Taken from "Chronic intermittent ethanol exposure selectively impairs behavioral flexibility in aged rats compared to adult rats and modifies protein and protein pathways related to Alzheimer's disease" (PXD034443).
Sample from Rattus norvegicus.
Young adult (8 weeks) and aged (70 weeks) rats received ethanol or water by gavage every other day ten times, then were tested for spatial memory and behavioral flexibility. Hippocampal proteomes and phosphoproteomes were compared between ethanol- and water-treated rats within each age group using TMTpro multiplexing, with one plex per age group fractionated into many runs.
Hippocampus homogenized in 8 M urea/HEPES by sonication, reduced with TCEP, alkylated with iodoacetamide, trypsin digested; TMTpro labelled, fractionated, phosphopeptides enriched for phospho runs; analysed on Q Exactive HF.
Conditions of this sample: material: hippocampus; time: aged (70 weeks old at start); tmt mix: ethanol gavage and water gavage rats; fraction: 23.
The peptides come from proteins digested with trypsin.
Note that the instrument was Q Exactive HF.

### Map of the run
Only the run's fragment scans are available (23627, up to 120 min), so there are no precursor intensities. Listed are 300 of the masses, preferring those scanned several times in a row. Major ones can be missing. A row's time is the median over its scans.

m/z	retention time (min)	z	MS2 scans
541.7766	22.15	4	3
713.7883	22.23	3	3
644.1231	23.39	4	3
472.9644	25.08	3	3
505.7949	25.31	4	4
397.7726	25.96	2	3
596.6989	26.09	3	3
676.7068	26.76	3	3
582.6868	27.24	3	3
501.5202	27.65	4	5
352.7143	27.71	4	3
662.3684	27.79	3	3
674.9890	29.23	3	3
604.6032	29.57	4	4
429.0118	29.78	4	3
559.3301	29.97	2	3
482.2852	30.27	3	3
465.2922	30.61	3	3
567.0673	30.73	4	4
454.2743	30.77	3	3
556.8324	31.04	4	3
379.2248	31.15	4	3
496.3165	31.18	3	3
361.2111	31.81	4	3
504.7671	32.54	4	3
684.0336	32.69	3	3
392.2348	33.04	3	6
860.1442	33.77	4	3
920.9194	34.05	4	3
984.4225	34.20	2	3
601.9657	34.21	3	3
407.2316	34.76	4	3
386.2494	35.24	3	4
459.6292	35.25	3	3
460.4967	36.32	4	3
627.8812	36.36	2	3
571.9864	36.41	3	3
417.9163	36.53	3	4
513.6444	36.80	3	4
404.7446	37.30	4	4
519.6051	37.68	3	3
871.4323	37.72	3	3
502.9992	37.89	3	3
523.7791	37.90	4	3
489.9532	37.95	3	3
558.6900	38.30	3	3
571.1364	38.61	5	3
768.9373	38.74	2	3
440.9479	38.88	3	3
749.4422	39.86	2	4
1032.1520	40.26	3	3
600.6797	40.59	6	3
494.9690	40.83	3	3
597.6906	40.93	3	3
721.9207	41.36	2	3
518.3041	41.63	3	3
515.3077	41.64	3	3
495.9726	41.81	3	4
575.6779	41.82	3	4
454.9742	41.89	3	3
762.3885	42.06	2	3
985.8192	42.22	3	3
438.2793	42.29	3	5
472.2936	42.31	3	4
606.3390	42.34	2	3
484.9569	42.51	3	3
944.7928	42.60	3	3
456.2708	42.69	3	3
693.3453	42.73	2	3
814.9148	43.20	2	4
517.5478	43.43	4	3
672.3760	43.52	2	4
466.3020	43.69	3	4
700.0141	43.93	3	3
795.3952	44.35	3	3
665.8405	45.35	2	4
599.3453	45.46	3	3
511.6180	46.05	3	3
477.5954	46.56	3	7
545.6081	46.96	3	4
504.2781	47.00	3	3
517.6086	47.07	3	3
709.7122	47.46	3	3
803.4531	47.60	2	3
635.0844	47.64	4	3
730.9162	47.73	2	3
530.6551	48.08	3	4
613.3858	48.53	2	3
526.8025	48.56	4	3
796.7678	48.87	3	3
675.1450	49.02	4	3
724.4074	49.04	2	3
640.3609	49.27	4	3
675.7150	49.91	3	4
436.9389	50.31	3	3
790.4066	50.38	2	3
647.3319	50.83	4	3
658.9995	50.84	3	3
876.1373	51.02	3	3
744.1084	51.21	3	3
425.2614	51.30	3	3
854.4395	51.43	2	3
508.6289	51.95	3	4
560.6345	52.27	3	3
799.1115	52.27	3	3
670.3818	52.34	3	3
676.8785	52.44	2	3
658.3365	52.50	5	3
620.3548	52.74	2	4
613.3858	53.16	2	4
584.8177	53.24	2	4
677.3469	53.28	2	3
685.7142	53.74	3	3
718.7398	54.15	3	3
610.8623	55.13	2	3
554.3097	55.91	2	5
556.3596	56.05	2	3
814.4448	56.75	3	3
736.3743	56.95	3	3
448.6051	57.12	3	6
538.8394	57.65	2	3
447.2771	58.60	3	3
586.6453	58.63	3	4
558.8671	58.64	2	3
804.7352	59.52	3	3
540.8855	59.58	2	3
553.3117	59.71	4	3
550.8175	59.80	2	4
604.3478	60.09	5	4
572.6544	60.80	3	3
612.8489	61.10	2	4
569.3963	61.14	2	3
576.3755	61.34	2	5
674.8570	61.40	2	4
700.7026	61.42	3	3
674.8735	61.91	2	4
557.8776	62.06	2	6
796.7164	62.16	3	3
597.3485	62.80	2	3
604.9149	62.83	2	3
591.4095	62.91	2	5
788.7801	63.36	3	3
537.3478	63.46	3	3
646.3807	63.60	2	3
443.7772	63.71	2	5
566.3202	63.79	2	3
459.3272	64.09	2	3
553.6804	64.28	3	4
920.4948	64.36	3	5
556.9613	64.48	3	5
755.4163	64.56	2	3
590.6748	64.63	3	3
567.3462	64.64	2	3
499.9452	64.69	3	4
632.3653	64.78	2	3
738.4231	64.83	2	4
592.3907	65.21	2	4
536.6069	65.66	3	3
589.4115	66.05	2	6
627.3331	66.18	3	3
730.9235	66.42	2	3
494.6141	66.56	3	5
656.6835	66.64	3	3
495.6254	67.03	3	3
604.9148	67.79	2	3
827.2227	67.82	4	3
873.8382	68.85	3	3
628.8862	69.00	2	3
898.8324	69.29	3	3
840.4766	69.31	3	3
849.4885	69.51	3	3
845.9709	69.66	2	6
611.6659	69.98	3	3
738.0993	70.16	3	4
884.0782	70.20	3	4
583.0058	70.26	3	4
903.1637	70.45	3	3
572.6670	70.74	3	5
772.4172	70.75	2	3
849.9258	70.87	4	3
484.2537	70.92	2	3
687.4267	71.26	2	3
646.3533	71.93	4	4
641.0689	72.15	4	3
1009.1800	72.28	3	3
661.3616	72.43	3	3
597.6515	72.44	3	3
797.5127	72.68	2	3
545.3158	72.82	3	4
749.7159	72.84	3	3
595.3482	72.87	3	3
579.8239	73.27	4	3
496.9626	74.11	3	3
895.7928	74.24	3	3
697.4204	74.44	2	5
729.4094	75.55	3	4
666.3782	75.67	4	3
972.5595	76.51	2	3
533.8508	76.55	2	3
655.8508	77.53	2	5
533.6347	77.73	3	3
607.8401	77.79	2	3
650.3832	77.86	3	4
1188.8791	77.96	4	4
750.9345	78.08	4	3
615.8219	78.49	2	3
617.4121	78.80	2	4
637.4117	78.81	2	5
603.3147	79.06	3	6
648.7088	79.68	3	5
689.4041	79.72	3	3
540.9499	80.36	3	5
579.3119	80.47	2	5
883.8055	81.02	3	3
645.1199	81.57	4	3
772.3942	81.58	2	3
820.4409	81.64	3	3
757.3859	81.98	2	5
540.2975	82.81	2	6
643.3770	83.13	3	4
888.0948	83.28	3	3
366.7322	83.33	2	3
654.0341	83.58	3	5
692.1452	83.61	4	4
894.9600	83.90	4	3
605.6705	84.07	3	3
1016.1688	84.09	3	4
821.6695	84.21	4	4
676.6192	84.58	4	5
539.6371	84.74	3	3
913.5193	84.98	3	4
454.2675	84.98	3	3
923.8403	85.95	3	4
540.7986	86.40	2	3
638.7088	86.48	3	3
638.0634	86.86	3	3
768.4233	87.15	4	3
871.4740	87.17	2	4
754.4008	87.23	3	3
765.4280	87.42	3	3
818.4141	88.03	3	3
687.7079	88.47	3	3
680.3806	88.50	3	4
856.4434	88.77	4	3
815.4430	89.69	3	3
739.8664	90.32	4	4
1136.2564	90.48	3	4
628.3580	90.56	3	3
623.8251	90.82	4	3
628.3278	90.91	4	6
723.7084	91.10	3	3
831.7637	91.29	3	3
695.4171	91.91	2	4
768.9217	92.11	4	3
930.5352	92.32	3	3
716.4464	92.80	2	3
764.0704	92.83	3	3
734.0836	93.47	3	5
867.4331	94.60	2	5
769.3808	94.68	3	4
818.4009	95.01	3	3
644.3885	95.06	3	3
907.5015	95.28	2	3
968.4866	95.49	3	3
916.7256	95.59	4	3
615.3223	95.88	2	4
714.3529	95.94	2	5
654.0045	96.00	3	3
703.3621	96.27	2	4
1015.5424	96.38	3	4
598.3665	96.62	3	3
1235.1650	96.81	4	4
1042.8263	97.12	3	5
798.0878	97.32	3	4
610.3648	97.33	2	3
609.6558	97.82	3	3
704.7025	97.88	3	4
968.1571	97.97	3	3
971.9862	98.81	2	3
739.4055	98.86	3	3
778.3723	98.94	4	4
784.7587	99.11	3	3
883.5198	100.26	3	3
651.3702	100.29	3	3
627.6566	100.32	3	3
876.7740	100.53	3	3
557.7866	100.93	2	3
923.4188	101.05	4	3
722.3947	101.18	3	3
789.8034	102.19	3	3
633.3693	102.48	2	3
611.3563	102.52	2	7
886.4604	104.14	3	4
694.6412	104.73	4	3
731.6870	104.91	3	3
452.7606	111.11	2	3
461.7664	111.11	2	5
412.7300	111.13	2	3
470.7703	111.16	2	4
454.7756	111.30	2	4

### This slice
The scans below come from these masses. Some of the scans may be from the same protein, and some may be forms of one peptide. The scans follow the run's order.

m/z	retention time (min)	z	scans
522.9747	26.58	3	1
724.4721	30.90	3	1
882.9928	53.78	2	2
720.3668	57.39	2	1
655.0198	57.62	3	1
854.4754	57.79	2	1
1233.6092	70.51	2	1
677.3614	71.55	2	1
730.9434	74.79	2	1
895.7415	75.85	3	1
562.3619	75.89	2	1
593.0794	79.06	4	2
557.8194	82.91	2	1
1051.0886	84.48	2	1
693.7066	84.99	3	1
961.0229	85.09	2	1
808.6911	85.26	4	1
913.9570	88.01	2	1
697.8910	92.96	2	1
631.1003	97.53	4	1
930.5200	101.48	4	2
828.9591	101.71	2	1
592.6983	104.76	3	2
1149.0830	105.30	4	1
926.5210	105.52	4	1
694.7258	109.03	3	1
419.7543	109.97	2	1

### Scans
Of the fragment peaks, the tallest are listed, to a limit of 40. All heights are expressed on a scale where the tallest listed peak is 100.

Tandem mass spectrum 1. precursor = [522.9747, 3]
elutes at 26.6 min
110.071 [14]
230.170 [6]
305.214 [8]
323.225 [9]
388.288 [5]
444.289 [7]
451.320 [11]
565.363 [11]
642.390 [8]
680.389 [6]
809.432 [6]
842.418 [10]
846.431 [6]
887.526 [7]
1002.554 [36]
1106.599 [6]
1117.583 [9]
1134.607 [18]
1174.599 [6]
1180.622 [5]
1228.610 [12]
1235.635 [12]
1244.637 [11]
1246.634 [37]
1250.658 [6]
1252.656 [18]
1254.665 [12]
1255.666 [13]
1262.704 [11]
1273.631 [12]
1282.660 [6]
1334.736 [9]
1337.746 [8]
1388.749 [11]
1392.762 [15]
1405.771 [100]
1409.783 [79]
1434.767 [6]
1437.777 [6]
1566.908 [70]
Interpretation: (tmtpro)-RPTVEDNK(tmtpro)
ID confidence: 0.90
Identified fragments:
- 1566.91: precursor
- 1002.55: b6
- 565.36: y2
- 451.32: y1
- 305.21: whole tag
- 642.39: b3-NH3
- 887.53: b5
- 680.39: y3
- 1106.60: y7
- 809.43: y4

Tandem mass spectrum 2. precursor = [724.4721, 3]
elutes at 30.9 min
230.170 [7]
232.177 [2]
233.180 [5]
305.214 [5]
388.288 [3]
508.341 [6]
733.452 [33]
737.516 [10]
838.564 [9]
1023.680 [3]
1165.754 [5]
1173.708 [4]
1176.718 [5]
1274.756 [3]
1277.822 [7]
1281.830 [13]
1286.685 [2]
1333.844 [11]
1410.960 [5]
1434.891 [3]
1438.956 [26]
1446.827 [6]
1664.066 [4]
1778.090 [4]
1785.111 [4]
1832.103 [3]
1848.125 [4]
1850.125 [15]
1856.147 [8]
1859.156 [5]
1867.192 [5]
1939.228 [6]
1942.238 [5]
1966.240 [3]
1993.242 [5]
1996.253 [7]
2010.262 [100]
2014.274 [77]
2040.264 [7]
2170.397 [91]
Interpretation: (tmtpro)-K(tmtpro)TPAK(tmtpro)PQGK(tmtpro)
ID confidence: 0.99
Identified fragments:
- 733.45: y4
- 1438.96: b5
- 1333.84: y7
- 737.52: b1
- 838.56: b2
- 508.34: y2
- 1410.96: a5
- 1165.75: y5
- 305.21: whole tag
- 1664.07: b7
- 1434.89: y8

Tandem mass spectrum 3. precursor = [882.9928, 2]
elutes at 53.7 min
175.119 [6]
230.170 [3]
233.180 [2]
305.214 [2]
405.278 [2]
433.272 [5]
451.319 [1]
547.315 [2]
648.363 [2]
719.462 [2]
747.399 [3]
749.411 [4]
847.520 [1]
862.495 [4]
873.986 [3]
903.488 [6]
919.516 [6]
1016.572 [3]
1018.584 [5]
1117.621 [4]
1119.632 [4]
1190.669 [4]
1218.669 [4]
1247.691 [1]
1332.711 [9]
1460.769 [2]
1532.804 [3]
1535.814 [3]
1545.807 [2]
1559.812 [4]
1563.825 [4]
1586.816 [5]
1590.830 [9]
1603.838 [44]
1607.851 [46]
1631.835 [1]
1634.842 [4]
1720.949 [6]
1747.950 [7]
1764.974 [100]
Interpretation: (tmtpro)-QNTTLGVTQLTER
ID confidence: 0.99
Identified fragments:
- 1764.97: precursor
- 1332.71: y12
- 175.12: y1
- 903.49: y8
- 919.52: b6
- 433.27: b1
- 1018.58: b7
- 1119.63: b8
- 1117.62: y10
- 1218.67: y11
- 749.41: b4
- 862.50: b5
- 1016.57: y9
- 873.99: precursor-H2O^2
- 747.40: y6
- 547.32: b2
- 648.36: b3
- 305.21: whole tag
- 405.28: a1
- 1247.69: b9

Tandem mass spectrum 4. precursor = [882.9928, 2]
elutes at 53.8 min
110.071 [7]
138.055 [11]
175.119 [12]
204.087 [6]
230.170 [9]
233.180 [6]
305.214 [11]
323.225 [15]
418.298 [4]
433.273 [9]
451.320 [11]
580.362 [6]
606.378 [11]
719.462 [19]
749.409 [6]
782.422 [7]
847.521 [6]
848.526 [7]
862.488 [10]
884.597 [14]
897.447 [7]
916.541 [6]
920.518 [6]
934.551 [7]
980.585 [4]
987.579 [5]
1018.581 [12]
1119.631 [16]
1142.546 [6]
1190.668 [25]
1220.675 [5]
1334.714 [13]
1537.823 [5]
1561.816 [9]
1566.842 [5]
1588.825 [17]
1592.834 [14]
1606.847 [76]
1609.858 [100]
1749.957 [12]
The same precursor as scan 3 and at about the same time. Recurring here: that scan's b1, b4, b5, b7, b8 and y1.
Interpretation: (tmtpro)-QNTTLGVTQLTER
ID confidence: 0.90
Identified fragments:
- 1119.63: b8
- 175.12: y1
- 1018.58: b7
- 305.21: whole tag
- 862.49: b5
- 433.27: b1
- 749.41: b4

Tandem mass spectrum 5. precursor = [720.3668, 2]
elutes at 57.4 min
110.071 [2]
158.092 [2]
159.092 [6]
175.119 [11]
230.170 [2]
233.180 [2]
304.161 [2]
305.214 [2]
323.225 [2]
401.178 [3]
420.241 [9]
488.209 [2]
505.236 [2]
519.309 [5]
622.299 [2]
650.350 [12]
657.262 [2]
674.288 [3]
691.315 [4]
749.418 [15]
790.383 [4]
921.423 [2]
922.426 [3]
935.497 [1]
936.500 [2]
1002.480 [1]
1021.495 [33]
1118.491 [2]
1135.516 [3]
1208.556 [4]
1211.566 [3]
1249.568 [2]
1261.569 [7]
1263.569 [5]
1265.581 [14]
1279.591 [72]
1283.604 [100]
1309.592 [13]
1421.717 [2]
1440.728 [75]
Interpretation: (tmtpro)-DVMVWSNER
ID confidence: 0.99
Identified fragments:
- 749.42: b4
- 650.35: b3
- 175.12: y1
- 420.24: b1
- 159.09: imm W
- 519.31: b2
- 691.32: y5
- 790.38: y6
- 401.18: y3-NH3
- 674.29: y5-NH3
- 505.24: y4
- 488.21: y4-NH3
- 921.42: y7
- 158.09: y1-NH3
- 305.21: whole tag
- 304.16: y2
- 935.50: b5
- 1002.48: y8-H2O

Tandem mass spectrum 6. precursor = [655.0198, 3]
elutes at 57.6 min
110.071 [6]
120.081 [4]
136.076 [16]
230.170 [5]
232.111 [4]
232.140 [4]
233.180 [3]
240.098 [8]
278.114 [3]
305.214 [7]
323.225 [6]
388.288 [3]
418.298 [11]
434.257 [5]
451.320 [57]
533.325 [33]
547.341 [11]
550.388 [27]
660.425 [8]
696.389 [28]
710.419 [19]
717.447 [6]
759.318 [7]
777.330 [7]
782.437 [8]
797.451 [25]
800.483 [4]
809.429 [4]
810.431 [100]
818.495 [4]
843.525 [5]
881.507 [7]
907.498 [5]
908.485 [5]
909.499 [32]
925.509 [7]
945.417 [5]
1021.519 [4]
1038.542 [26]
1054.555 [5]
Interpretation: (tmtpro)-IDYNVEQSC(cam)VK(tmtpro)
ID confidence: 0.99
Identified fragments:
- 810.43: b4
- 451.32: y1
- 533.33: b2
- 909.50: b5
- 696.39: b3
- 550.39: y2
- 1038.54: b6
- 797.45: y4
- 710.42: y3
- 136.08: imm Y
- 418.30: b1
- 782.44: a4
- 925.51: y5
- 881.51: a5
- 305.21: whole tag
- 907.50: y5-H2O
- 1054.56: y6
- 908.49: y5-NH3
- 1021.52: b6-NH3
- 278.11: YN internal

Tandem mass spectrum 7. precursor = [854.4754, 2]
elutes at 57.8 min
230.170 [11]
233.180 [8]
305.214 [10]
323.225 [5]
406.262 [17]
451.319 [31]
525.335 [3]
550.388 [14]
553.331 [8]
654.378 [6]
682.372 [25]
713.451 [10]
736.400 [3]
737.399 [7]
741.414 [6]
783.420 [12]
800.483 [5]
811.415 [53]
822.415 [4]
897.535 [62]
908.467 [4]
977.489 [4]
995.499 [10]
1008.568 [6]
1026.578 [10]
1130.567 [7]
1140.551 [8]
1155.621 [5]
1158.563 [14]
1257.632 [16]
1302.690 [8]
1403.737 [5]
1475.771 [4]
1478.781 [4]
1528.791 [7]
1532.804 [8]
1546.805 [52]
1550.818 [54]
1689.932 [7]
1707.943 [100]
Interpretation: (tmtpro)-TFEEPSYVK(tmtpro)
ID confidence: 0.99
Identified fragments:
- 1707.94: precursor
- 897.54: y5
- 811.42: b4
- 451.32: y1
- 682.37: b3
- 406.26: b1
- 1257.63: b8
- 550.39: y2
- 1158.56: b7
- 783.42: a4
- 713.45: y3
- 995.50: b6
- 1026.58: y6
- 305.21: whole tag
- 1302.69: y8
- 1140.55: b7-H2O
- 553.33: b2
- 1130.57: a7
- 654.38: a3
- 1008.57: y6-H2O
- 800.48: y4
- 1155.62: y7
- 977.49: b6-H2O
- 908.47: b5
- 525.34: a2

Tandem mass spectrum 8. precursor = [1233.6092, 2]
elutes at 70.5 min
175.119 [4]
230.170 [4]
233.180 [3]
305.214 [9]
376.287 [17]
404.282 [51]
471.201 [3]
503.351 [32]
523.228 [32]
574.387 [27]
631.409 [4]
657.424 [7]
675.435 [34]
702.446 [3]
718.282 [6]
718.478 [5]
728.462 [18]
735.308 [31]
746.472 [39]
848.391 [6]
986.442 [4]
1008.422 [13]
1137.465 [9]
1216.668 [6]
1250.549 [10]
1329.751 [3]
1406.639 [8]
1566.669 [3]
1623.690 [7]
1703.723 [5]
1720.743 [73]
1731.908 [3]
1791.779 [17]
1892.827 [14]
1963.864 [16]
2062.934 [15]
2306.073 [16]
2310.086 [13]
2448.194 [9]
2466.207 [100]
Interpretation: (tmtpro)-VVATAPGC(cam)GVIEC(cam)IPDC(cam)TSR
ID confidence: 0.99
Identified fragments:
- 2466.21: precursor
- 1720.74: y15
- 404.28: b1
- 746.47: b5
- 675.44: b4
- 523.23: y4
- 503.35: b2
- 735.31: y6
- 574.39: b3
- 728.46: b5-H2O
- 1791.78: y16
- 376.29: a1
- 1963.86: y18
- 2062.93: y19
- 1892.83: y17
- 1008.42: y8
- 1250.55: y10
- 1137.47: y9
- 305.21: whole tag
- 1406.64: y12
- 657.42: b4-H2O
- 1623.69: y14
- 718.28: y6-NH3
- 1216.67: b10
- 848.39: y7
- 718.48: a5
- 1703.72: y15-NH3
- 175.12: y1
- 1731.91: b14
- 1566.67: y13
- 471.20: PGC(cam)GV internal
- 1329.75: b11

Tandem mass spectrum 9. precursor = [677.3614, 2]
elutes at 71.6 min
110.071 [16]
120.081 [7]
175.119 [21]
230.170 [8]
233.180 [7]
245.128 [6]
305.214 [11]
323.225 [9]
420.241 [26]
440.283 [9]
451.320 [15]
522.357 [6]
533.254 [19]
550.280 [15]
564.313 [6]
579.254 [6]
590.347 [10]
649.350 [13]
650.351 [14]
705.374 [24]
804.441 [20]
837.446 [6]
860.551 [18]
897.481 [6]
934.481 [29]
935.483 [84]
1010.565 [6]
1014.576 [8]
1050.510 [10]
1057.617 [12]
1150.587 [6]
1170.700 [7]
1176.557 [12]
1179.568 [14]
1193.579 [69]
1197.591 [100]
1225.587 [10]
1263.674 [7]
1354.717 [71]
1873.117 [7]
Interpretation: (tmtpro)-N(deam)GVEVPFMR
ID confidence: 0.99
Identified fragments:
- 934.48: y8
- 420.24: b1
- 705.37: b4
- 175.12: y1
- 804.44: b5
- 533.25: y4-NH3
- 550.28: y4
- 649.35: y5
- 305.21: whole tag
- 120.08: imm F

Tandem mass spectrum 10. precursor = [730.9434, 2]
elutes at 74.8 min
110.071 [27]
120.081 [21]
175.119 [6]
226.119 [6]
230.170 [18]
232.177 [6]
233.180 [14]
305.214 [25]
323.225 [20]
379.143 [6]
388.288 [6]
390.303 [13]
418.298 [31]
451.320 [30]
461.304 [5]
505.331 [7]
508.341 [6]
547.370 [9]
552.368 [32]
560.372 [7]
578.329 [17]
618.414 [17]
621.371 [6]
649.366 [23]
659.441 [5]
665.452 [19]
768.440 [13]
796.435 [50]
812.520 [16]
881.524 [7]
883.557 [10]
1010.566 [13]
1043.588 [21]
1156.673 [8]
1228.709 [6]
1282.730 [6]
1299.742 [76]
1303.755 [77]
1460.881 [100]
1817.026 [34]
Interpretation: (tmtpro)-LC(cam)AFITK(tmtpro)
ID confidence: 0.85
Other contenders: (tmtpro)-LC(cam)AFLTK(tmtpro) (0.15)
The sequence fits with Ile and with Leu.
Identified fragments for the leading candidate:
- 1460.88: precursor
- 796.44: b4
- 552.37: y2
- 418.30: b1
- 451.32: y1
- 305.21: whole tag
- 649.37: b3
- 120.08: imm F
- 1043.59: y6
- 665.45: y3
- 578.33: b2
- 812.52: y4
- 1010.57: b6
- 390.30: a1
- 768.44: a4
- 883.56: y5
- 379.14: C(cam)AF internal
- 621.37: a3

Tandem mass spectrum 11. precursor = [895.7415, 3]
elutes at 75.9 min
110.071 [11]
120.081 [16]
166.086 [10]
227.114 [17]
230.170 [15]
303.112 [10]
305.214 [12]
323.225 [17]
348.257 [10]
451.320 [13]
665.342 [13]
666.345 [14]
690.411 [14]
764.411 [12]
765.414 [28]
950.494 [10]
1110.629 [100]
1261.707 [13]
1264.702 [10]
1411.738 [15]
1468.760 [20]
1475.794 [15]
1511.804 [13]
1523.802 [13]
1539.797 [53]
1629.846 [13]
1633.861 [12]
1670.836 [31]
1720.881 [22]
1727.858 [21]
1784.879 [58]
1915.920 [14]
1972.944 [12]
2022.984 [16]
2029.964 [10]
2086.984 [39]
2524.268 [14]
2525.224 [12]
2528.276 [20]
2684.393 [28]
Interpretation: (tmtpro)-EEK(tmtpro)DPGM(ox)GAMGGMGGGMGGGMF
ID confidence: 0.98
Identified fragments:
- 1110.63: b4
- 1784.88: b12
- 1539.80: b9
- 2086.98: b16
- 1670.84: b10
- 1720.88: b12-CH4SO
- 1727.86: b11
- 1468.76: b8
- 120.08: imm F
- 2022.98: b16-CH4SO
- 1411.74: b7
- 1475.79: b9-CH4SO
- 1915.92: b13
- 1511.80: a9
- 305.21: whole tag
- 1972.94: b14
- 2029.96: b15
- 166.09: y1
- 1264.70: b6
- 303.11: GGMG internal

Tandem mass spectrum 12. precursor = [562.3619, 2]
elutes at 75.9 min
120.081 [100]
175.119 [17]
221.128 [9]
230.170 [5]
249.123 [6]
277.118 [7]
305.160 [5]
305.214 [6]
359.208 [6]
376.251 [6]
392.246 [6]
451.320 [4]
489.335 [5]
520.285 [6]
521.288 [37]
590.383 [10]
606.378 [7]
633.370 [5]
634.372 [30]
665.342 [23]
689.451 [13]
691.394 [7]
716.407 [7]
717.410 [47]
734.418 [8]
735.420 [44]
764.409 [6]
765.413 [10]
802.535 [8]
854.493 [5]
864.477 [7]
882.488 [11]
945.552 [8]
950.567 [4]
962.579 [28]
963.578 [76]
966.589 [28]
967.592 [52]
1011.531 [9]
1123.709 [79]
Interpretation: (tmtpro)-AITVLFR
ID confidence: 0.99
Identified fragments:
- 120.08: imm F
- 1123.71: precursor
- 175.12: y1
- 689.45: b4
- 590.38: b3
- 802.54: b5
- 376.25: b1
- 305.21: whole tag
- 489.34: b2
- 305.16: y2-NH3

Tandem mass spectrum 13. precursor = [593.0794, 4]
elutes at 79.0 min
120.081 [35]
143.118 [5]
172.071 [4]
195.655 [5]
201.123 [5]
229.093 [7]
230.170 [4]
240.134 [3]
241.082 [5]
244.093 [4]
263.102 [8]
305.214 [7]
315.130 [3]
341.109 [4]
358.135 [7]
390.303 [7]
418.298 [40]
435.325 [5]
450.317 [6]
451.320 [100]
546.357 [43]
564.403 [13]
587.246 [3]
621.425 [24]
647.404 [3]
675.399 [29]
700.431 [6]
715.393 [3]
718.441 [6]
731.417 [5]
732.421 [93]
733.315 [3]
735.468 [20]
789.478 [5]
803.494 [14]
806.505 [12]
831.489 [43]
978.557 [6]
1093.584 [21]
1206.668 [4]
Interpretation: (tmtpro)-IQEGVFDINNEANGIK(tmtpro)
ID confidence: 0.99
Identified fragments:
- 451.32: y1
- 732.42: b4
- 831.49: b5
- 546.36: b2
- 418.30: b1
- 120.08: imm F
- 675.40: b3
- 621.43: y3
- 1093.58: b7
- 735.47: y4
- 803.49: a5
- 564.40: y2
- 806.51: y5
- 263.10: FD internal
- 305.21: whole tag
- 390.30: a1
- 229.09: NN internal
- 358.14: NNE internal
- 978.56: b6
- 718.44: y4-NH3
- 789.48: y5-NH3
- 172.07: NG internal
- 1206.67: b8
- 244.09: NE internal
- 715.39: b4-NH3
- 315.13: QEG internal
- 647.40: a3

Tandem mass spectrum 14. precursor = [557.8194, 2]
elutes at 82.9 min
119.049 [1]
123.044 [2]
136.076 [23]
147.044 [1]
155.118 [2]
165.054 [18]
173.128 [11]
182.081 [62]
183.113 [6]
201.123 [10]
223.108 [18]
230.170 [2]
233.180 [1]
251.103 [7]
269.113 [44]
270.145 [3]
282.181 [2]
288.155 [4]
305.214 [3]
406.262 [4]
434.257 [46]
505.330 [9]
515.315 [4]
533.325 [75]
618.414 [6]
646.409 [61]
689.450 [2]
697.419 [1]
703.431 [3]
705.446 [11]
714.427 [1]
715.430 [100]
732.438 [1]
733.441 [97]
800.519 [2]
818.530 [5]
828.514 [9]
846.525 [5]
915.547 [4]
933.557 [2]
Interpretation: (tmtpro)-EVLSISY
ID confidence: 0.99
Identified fragments:
- 715.43: b4-H2O
- 733.44: b4
- 533.33: b2
- 182.08: y1
- 646.41: b3
- 434.26: b1
- 269.11: y2
- 136.08: imm Y
- 705.45: a4
- 173.13: LS-CO internal
- 201.12: LS internal
- 828.51: b5-H2O
- 505.33: a2
- 251.10: y2-H2O
- 618.41: a3
- 183.11: LS-H2O internal
- 818.53: a5
- 846.53: b5
- 406.26: a1
- 515.32: b2-H2O
- 915.55: b6-H2O
- 288.16: SIS internal
- 270.15: SIS-H2O internal
- 305.21: whole tag
- 933.56: b6

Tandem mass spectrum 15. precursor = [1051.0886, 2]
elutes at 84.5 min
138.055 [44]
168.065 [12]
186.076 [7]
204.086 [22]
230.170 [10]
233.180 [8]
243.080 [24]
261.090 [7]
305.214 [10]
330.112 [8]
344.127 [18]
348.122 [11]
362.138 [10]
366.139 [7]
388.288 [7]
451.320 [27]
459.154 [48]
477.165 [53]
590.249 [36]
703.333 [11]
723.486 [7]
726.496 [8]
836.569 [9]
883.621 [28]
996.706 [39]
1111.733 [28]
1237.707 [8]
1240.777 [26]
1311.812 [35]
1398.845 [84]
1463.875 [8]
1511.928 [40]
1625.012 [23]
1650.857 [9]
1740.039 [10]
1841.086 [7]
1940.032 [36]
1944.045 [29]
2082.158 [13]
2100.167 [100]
Interpretation: (ac)-SMTDLLSAEDIK(tmtpro)K(tmtpro)
ID confidence: 0.99
Identified fragments:
- 1398.85: y7
- 477.17: b4
- 459.15: b4-H2O
- 1511.93: y8
- 996.71: y3
- 590.25: b5
- 1311.81: y6
- 883.62: y2
- 1111.73: y4
- 451.32: y1
- 1240.78: y5
- 243.08: b2-H2O
- 1625.01: y9
- 344.13: b3-H2O
- 348.12: MTD internal
- 703.33: b6
- 362.14: b3
- 305.21: whole tag
- 1740.04: y10
- 1650.86: b12
- 330.11: MTD-H2O internal
- 261.09: b2
- 1841.09: y11

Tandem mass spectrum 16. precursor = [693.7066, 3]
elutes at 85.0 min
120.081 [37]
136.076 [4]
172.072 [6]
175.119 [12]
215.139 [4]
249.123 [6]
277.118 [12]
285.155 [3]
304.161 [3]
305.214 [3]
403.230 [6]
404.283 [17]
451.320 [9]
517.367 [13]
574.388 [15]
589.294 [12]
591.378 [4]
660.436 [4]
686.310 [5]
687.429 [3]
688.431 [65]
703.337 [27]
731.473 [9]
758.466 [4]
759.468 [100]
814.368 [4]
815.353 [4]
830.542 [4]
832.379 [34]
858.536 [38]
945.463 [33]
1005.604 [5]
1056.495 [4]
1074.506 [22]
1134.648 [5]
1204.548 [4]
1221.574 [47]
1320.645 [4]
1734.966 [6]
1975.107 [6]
Interpretation: (tmtpro)-VLGNAVFELENGEVER
ID confidence: 0.99
Identified fragments:
- 759.47: b5
- 688.43: b4
- 1221.57: y10
- 858.54: b6
- 120.08: imm F
- 832.38: y7
- 945.46: y8
- 703.34: y6
- 1074.51: y9
- 404.28: b1
- 574.39: b3
- 517.37: b2
- 277.12: FE internal
- 175.12: y1
- 589.29: y5
- 731.47: a5
- 403.23: y3
- 249.12: FE-CO internal
- 172.07: GN internal
- 1134.65: b8
- 1005.60: b7
- 686.31: y6-NH3
- 815.35: y7-NH3
- 1204.55: y10-NH3
- 1056.50: y9-H2O
- 814.37: y7-H2O
- 830.54: a6
- 660.44: a4
- 1320.65: y11
- 305.21: whole tag
- 285.16: LGN internal
- 304.16: y2

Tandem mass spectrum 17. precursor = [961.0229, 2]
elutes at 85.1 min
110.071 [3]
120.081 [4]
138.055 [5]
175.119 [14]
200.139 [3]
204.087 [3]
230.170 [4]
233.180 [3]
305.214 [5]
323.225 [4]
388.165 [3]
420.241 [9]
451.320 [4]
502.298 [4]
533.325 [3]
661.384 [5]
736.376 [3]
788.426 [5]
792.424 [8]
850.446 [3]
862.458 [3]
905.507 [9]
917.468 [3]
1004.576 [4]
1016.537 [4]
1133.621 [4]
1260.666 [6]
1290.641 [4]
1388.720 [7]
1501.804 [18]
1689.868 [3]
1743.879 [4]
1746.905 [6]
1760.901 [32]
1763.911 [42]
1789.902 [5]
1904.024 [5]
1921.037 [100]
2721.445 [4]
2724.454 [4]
Interpretation: (tmtpro)-DLGAMIVEQGTVLDR
ID confidence: 0.99
Identified fragments:
- 1921.04: precursor
- 1501.80: y14
- 175.12: y1
- 420.24: b1
- 905.51: b6
- 792.42: b5
- 1388.72: y13
- 1260.67: y11
- 788.43: y7
- 661.38: b4
- 305.21: whole tag
- 1004.58: b7
- 1016.54: y9
- 1133.62: b8
- 502.30: y4
- 533.33: b2
- 917.47: y8

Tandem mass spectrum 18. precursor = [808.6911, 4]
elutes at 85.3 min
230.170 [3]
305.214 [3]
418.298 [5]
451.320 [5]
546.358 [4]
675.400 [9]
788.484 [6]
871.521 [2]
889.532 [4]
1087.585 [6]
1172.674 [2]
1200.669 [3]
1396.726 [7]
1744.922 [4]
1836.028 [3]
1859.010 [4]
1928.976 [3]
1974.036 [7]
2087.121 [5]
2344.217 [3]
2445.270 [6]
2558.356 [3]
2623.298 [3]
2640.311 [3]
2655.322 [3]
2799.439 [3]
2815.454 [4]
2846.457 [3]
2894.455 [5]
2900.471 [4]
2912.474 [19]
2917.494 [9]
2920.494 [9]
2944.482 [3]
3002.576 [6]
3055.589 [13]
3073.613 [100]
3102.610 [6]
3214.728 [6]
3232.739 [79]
Interpretation: (tmtpro)-IQEITEQLDITTSEYEK(tmtpro)EK(tmtpro) with a sodium ion in place of a proton (+21.982 Da); the site is not settled
ID confidence: 0.40
Identified fragments:
- 675.40: b3
- 1396.73: b9
- 788.48: b4
- 451.32: y1
- 418.30: b1
- 889.53: b5
- 546.36: b2
- 305.21: whole tag
- 1836.03: y10
- 871.52: b5-H2O

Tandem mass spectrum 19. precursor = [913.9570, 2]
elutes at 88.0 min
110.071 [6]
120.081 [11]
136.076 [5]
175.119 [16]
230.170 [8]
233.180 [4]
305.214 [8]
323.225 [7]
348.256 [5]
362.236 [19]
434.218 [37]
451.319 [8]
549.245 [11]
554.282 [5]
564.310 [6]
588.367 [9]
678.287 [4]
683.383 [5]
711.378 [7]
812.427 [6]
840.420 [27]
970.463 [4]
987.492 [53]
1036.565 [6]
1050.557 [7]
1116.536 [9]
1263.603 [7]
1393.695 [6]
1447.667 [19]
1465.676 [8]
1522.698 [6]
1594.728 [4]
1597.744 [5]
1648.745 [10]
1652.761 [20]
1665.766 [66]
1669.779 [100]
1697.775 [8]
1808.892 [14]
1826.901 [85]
Interpretation: (tmtpro)-GW(ox)FEPLVEDMQR
ID confidence: 0.90
Identified fragments:
- 1826.90: precursor
- 987.49: y8
- 434.22: y3
- 840.42: b4
- 362.24: b1
- 1447.67: y11-H2O
- 175.12: y1
- 120.08: imm F
- 549.25: y4
- 1116.54: y9
- 1465.68: y11
- 305.21: whole tag
- 1263.60: y10
- 1050.56: b6
- 711.38: b3
- 564.31: b2
- 1393.70: b9
- 812.43: a4
- 683.38: a3
- 554.28: PLVED internal
- 678.29: y5
- 970.46: y8-NH3

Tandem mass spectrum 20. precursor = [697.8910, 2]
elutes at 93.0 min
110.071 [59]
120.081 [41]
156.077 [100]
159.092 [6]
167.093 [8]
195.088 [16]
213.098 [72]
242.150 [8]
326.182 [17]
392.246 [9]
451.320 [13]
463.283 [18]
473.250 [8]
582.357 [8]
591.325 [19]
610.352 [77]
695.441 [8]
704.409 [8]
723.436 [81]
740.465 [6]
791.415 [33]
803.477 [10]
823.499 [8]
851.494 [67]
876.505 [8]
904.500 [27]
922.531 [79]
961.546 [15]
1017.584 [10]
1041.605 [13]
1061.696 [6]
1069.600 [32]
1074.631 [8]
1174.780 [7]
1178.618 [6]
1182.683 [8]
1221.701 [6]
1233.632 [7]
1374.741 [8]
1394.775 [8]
Interpretation: (tmtpro)-SAFLQAFLGH
ID confidence: 0.99
Identified fragments:
- 156.08: y1
- 723.44: b4
- 922.53: b6
- 610.35: b3
- 213.10: y2
- 851.49: b5
- 110.07: imm H
- 120.08: imm F
- 1069.60: b7
- 463.28: b2
- 326.18: y3
- 195.09: y2-H2O
- 1041.61: a7
- 392.25: b1
- 695.44: a4
- 1394.78: precursor
- 1182.68: b8
- 582.36: a3
- 242.15: LQ internal
- 823.50: a5
- 473.25: y4
- 1221.70: b9-H2O

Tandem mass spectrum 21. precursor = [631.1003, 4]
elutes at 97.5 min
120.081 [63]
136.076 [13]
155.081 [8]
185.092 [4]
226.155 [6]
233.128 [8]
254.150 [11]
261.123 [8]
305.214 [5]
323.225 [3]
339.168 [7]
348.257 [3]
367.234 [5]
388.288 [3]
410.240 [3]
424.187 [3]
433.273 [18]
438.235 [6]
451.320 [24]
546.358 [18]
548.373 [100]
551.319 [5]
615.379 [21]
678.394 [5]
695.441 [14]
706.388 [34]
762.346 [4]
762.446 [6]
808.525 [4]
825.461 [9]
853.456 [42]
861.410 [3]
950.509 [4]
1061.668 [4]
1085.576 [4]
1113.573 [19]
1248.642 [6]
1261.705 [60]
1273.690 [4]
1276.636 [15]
Interpretation: (tmtpro)-QLC(cam)FPYYPSPGVLFPK(tmtpro)
ID confidence: 0.99
Identified fragments:
- 548.37: y2
- 120.08: imm F
- 853.46: b4
- 706.39: b3
- 451.32: y1
- 1113.57: b6
- 433.27: b1
- 546.36: b2
- 1276.64: b7
- 695.44: y3
- 136.08: imm Y
- 254.15: PGV internal
- 825.46: a4
- 233.13: PY-CO internal
- 261.12: PY internal
- 155.08: PG internal
- 339.17: PSPG internal
- 1248.64: a7
- 438.24: PSPGV internal
- 305.21: whole tag
- 551.32: PSPGVL internal
- 678.39: a3
- 367.23: PGVL internal
- 808.53: y4
- 1085.58: a6
- 185.09: PS internal
- 1061.67: y7
- 950.51: b5
- 424.19: PYY internal

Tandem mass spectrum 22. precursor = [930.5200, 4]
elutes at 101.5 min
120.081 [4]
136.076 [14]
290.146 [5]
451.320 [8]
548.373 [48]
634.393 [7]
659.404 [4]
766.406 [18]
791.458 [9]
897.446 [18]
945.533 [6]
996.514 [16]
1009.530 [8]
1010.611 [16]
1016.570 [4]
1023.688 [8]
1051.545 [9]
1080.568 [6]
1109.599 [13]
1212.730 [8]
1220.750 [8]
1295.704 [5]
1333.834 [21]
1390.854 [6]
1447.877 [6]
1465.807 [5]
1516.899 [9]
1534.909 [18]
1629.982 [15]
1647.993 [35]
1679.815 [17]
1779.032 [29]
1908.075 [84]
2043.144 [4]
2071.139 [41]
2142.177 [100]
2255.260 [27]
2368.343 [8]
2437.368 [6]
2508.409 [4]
Interpretation: (tmtpro)-SGEK(tmtpro)PLLGGSLMEYAILSAIAAM(ox)NEPK(tmtpro)
ID confidence: 0.99
Identified fragments:
- 2142.18: b15
- 1908.08: b13
- 548.37: y2
- 2071.14: b14
- 1647.99: b11
- 1779.03: b12
- 2255.26: b16
- 1333.83: b7
- 1534.91: b10
- 1010.61: b4
- 1629.98: b11-H2O
- 136.08: imm Y
- 791.46: y4
- 1516.90: b10-H2O
- 1220.75: b6
- 451.32: y1
- 1009.53: y6
- 2368.34: b17
- 1080.57: y7
- 1447.88: b9
- 945.53: b13-H2O^2
- 1390.85: b8
- 2437.37: b18-H2O
- 2043.14: a14
- 1016.57: y7-CH4SO
- 2508.41: b19-H2O
- 659.40: y3-H2O
Probable second peptide in the scan: (tmtpro)-GQFEMVIPTEDSVITEMTSTLR (3+), giving b4 766.41, b5 897.45, b6 996.51, y9 1051.55, b7 1109.60, y15 1679.82

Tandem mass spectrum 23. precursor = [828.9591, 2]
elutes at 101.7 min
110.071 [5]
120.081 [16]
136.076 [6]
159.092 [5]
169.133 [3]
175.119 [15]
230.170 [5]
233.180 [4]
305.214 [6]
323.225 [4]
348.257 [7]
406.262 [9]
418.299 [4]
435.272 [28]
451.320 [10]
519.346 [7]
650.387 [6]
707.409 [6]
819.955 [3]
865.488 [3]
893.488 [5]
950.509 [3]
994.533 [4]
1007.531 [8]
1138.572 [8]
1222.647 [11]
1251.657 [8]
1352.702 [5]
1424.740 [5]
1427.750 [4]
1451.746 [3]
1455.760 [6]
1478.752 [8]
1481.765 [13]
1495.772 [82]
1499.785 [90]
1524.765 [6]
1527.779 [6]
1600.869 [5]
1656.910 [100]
Interpretation: (tmtpro)-TIMGWTLDFLR
ID confidence: 0.99
Identified fragments:
- 1656.91: precursor
- 435.27: y3
- 120.08: imm F
- 175.12: y1
- 1222.65: b8
- 406.26: b1
- 1007.53: y8
- 1251.66: y10
- 1138.57: y9
- 519.35: b2
- 305.21: whole tag
- 707.41: b4
- 650.39: b3
- 893.49: b5
- 159.09: imm W
- 994.53: b6
- 950.51: y7
- 819.96: precursor-H2O^2
- 865.49: a5

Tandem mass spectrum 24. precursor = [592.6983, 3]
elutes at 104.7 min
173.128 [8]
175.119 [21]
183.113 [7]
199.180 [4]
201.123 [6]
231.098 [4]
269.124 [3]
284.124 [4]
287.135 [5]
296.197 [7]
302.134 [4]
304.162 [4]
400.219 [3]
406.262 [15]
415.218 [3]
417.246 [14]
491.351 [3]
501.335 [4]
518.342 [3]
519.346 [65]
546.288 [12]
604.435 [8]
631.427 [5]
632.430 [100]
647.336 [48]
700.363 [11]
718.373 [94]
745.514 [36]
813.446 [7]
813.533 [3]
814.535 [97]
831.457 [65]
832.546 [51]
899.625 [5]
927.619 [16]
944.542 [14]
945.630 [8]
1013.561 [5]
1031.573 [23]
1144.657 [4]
Interpretation: (tmtpro)-TLLLSLLATEIER
ID confidence: 0.99
Identified fragments:
- 632.43: b3
- 814.54: b5-H2O
- 718.37: y6
- 831.46: y7
- 519.35: b2
- 832.55: b5
- 647.34: y5
- 745.51: b4
- 1031.57: y9
- 175.12: y1
- 927.62: b6-H2O
- 406.26: b1
- 944.54: y8
- 417.25: y3
- 546.29: y4
- 700.36: y6-H2O
- 173.13: LS-CO internal
- 604.44: a3
- 945.63: b6
- 183.11: LS-H2O internal
- 813.45: y7-H2O
- 201.12: LS internal
- 287.14: y2-NH3
- 1013.56: y9-H2O
- 284.12: ATE-H2O internal
- 1144.66: y10
- 304.16: y2
- 501.34: b2-H2O
- 231.10: TE internal
- 302.13: ATE internal
- 491.35: a2
- 400.22: y3-NH3
- 415.22: LATE internal

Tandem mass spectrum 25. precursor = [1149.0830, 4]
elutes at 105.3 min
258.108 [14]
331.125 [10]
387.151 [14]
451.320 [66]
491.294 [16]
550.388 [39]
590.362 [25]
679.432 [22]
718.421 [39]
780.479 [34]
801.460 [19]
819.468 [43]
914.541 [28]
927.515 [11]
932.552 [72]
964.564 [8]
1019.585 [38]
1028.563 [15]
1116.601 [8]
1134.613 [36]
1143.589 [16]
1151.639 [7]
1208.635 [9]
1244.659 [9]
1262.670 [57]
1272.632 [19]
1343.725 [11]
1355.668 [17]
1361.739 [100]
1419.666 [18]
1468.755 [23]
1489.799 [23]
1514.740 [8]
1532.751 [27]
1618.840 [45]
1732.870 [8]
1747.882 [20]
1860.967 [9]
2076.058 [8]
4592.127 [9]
Interpretation: (tmtpro)-WVQTLSDQVQEELQSSQVTQELTVLM(ox)EDTM(ox)TEVK(tmtpro)
ID confidence: 0.99
Identified fragments:
- 1361.74: b9
- 932.55: b5
- 451.32: y1
- 1262.67: b8
- 1618.84: b11
- 819.47: b4
- 718.42: b3
- 550.39: y2
- 1019.59: b6
- 1134.61: b7
- 780.48: y4
- 914.54: b5-H2O
- 1532.75: y10
- 590.36: b2
- 1468.76: y10-CH4SO
- 1489.80: b10
- 679.43: y3
- 1747.88: b12
- 1272.63: y8
- 801.46: b4-H2O
- 1419.67: y9
- 1355.67: y9-CH4SO
- 1143.59: y7
- 491.29: b1
- 1028.56: y6
- 258.11: QE internal
- 387.15: QEE internal
- 927.52: y5
- 1343.73: b9-H2O
- 331.13: SDQ internal
- 1208.64: y8-CH4SO
- 1860.97: b13
- 1244.66: b8-H2O
- 1732.87: y12
- 1514.74: y10-H2O
- 2076.06: b15
- 1116.60: b7-H2O
- 964.56: y6-CH4SO

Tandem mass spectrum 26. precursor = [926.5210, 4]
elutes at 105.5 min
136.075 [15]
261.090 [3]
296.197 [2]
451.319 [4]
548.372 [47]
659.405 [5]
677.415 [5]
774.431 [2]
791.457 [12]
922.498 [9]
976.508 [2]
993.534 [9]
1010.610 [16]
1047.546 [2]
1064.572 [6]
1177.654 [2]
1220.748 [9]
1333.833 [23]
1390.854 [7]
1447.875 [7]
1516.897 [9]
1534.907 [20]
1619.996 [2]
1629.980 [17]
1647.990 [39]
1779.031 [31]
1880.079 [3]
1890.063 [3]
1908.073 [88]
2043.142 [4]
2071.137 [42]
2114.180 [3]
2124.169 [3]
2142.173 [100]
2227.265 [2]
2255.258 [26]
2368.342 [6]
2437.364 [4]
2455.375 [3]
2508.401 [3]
Compared with scan 22, the neutral mass is about 16.00 Da lighter. Recurring here: that scan's b13, b14, b15, b16, b17, y1, y2 and y4. Moved by the same mass: that scan's y6 to 993.53, y7 to 1064.57.
Interpretation: (tmtpro)-SGEK(tmtpro)PLLGGSLMEYAILSAIAAMNEPK(tmtpro)
ID confidence: 0.99
Identified fragments:
- 2142.17: b15
- 1908.07: b13
- 548.37: y2
- 2071.14: b14
- 1647.99: b11
- 1779.03: b12
- 2255.26: b16
- 1333.83: b7
- 1534.91: b10
- 1629.98: b11-H2O
- 1010.61: b4
- 136.08: imm Y
- 791.46: y4
- 1516.90: b10-H2O
- 922.50: y5
- 1220.75: b6
- 993.53: y6
- 1447.88: b9
- 1390.85: b8
- 2368.34: b17
- 1064.57: y7
- 659.41: y3-H2O
- 677.42: y3
- 2043.14: a14
- 451.32: y1
- 2437.36: b18-H2O
- 2124.17: b15-H2O
- 1890.06: b13-H2O
- 2455.38: b18
- 2508.40: b19-H2O
- 1880.08: a13
- 261.09: ME internal
- 2114.18: a15
- 1620.00: a11
- 774.43: y4-NH3
- 1047.55: y7-NH3
- 976.51: y6-NH3
- 1177.65: y8
- 2227.27: a16

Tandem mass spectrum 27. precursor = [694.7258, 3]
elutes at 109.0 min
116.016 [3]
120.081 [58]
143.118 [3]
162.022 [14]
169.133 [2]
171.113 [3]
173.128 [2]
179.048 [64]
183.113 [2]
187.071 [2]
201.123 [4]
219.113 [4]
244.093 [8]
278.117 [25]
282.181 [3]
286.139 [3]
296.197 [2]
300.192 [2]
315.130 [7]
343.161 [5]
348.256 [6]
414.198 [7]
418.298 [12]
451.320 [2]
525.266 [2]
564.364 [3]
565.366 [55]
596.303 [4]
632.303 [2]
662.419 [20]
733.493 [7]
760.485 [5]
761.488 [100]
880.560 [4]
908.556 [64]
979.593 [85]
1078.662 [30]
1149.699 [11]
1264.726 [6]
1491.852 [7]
Interpretation: (tmtpro)-LFPVFAVADQVISIVC(cam)
ID confidence: 0.99
Identified fragments:
- 761.49: b4
- 979.59: b6
- 908.56: b5
- 179.05: y1
- 120.08: imm F
- 565.37: b2
- 1078.66: b7
- 278.12: y2
- 662.42: b3
- 418.30: b1
- 1149.70: b8
- 244.09: DQ internal
- 315.13: ADQ internal
- 1491.85: b11
- 414.20: VADQ internal
- 733.49: a4
- 1264.73: b9
- 343.16: DQV internal
- 201.12: IS internal
- 880.56: a5
- 219.11: FA internal
- 171.11: AV internal
- 282.18: VIS-H2O internal
- 286.14: VAD internal
- 143.12: AV-CO internal
- 300.19: VIS internal
- 173.13: IS-CO internal
- 187.07: AD internal
- 183.11: IS-H2O internal

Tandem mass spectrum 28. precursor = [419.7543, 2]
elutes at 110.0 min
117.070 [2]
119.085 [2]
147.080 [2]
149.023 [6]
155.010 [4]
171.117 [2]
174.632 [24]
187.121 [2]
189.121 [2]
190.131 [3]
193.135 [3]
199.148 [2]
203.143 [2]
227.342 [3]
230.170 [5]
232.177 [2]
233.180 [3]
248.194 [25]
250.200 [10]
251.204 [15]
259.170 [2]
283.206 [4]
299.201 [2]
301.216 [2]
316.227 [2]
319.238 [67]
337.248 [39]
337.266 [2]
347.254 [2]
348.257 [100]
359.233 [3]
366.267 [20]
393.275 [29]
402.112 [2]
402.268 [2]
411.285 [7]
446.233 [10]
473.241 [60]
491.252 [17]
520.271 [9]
Interpretation: unassigned

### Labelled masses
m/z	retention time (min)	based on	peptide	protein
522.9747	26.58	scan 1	(tmtpro)-RPTVEDNK(tmtpro)	Nalcn
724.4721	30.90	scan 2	(tmtpro)-K(tmtpro)TPAK(tmtpro)PQGK(tmtpro)	Hp1bp3
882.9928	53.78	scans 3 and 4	(tmtpro)-QNTTLGVTQLTER	Pi4ka
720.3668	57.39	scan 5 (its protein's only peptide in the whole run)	(tmtpro)-DVMVWSNER	Ppfia3 (rests on one peptide)
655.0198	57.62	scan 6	(tmtpro)-IDYNVEQSC(cam)VK(tmtpro)	Stx16
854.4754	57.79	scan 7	(tmtpro)-TFEEPSYVK(tmtpro)	Mt-co1
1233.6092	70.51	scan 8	(tmtpro)-VVATAPGC(cam)GVIEC(cam)IPDC(cam)TSR	Pi4ka
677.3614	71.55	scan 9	(tmtpro)-N(deam)GVEVPFMR	Pi4ka
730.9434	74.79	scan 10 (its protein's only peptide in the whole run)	(tmtpro)-LC(cam)AFITK(tmtpro)	Rims2 (rests on one peptide)
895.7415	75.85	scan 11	(tmtpro)-EEK(tmtpro)DPGM(ox)GAMGGMGGGMGGGMF	Hspd1
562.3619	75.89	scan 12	(tmtpro)-AITVLFR	Nalcn
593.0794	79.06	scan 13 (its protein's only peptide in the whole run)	(tmtpro)-IQEGVFDINNEANGIK(tmtpro)	Rab2a (rests on one peptide)
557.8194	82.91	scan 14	(tmtpro)-EVLSISY	Mt-co1
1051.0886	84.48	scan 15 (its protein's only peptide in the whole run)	(ac)-SMTDLLSAEDIK(tmtpro)K(tmtpro)	Pvalb (rests on one peptide)
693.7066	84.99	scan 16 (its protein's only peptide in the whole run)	(tmtpro)-VLGNAVFELENGEVER	Pja2 (rests on one peptide)
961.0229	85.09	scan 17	(tmtpro)-DLGAMIVEQGTVLDR	Stx16
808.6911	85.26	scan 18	(tmtpro)-IQEITEQLDITTSEYEK(tmtpro)EK(tmtpro), carrying a sodium ion in place of a proton (+21.982 Da) at an undetermined site (only a guess)	Hspd1, if the peptide is right
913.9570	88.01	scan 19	(tmtpro)-GW(ox)FEPLVEDMQR	Apoe
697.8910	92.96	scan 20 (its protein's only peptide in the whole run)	(tmtpro)-SAFLQAFLGH	Rhot2 (rests on one peptide)
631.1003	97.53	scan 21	(tmtpro)-QLC(cam)FPYYPSPGVLFPK(tmtpro)	Hp1bp3
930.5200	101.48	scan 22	(tmtpro)-SGEK(tmtpro)PLLGGSLMEYAILSAIAAM(ox)NEPK(tmtpro)	Hp1bp3
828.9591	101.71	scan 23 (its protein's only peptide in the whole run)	(tmtpro)-TIMGWTLDFLR	Bax (rests on one peptide)
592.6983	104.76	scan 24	(tmtpro)-TLLLSLLATEIER	Pi4ka
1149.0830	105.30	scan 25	(tmtpro)-WVQTLSDQVQEELQSSQVTQELTVLM(ox)EDTM(ox)TEVK(tmtpro)	Apoe
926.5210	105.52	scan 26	(tmtpro)-SGEK(tmtpro)PLLGGSLMEYAILSAIAAMNEPK(tmtpro)	Hp1bp3
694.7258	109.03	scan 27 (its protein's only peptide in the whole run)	(tmtpro)-LFPVFAVADQVISIVC(cam)	Bspry (rests on one peptide)
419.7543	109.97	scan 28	unlabelled	-

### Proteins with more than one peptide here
- Scans 1 and 12: 2 peptides of Sodium leak channel NALCN (Nalcn, Q6Q760). These scans cover residues 694-701 and 1378-1384 of its 1738 residues.
- Scans 2, 21, 22 and 26: 3 peptides of Heterochromatin protein 1-binding protein 3 (Hp1bp3, Q6P747). These scans cover residues 329-355, 408-423 and 459-467 of its 553 residues.
- Scans 3, 4, 8, 9 and 24: 4 peptides of Phosphatidylinositol 4-kinase alpha (Pi4ka, O08662). These scans cover residues 1110-1122, 1236-1244, 1484-1496 and 1880-1899 of its 2096 residues.
- Scans 6 and 17: 2 peptides of Syntaxin 16 (Stx16, D3Z9R7). These scans cover residues 257-282 of its 326 residues.
- Scans 7 and 14: 2 peptides of Cytochrome c oxidase subunit 1 (Mt-co1, P05503). These scans cover residues 481-487 and 504-512 of its 514 residues.
- Scans 19 and 25: 2 peptides of Apolipoprotein E (Apoe, P02650). These scans cover residues 49-82 and 273-284 of its 312 residues.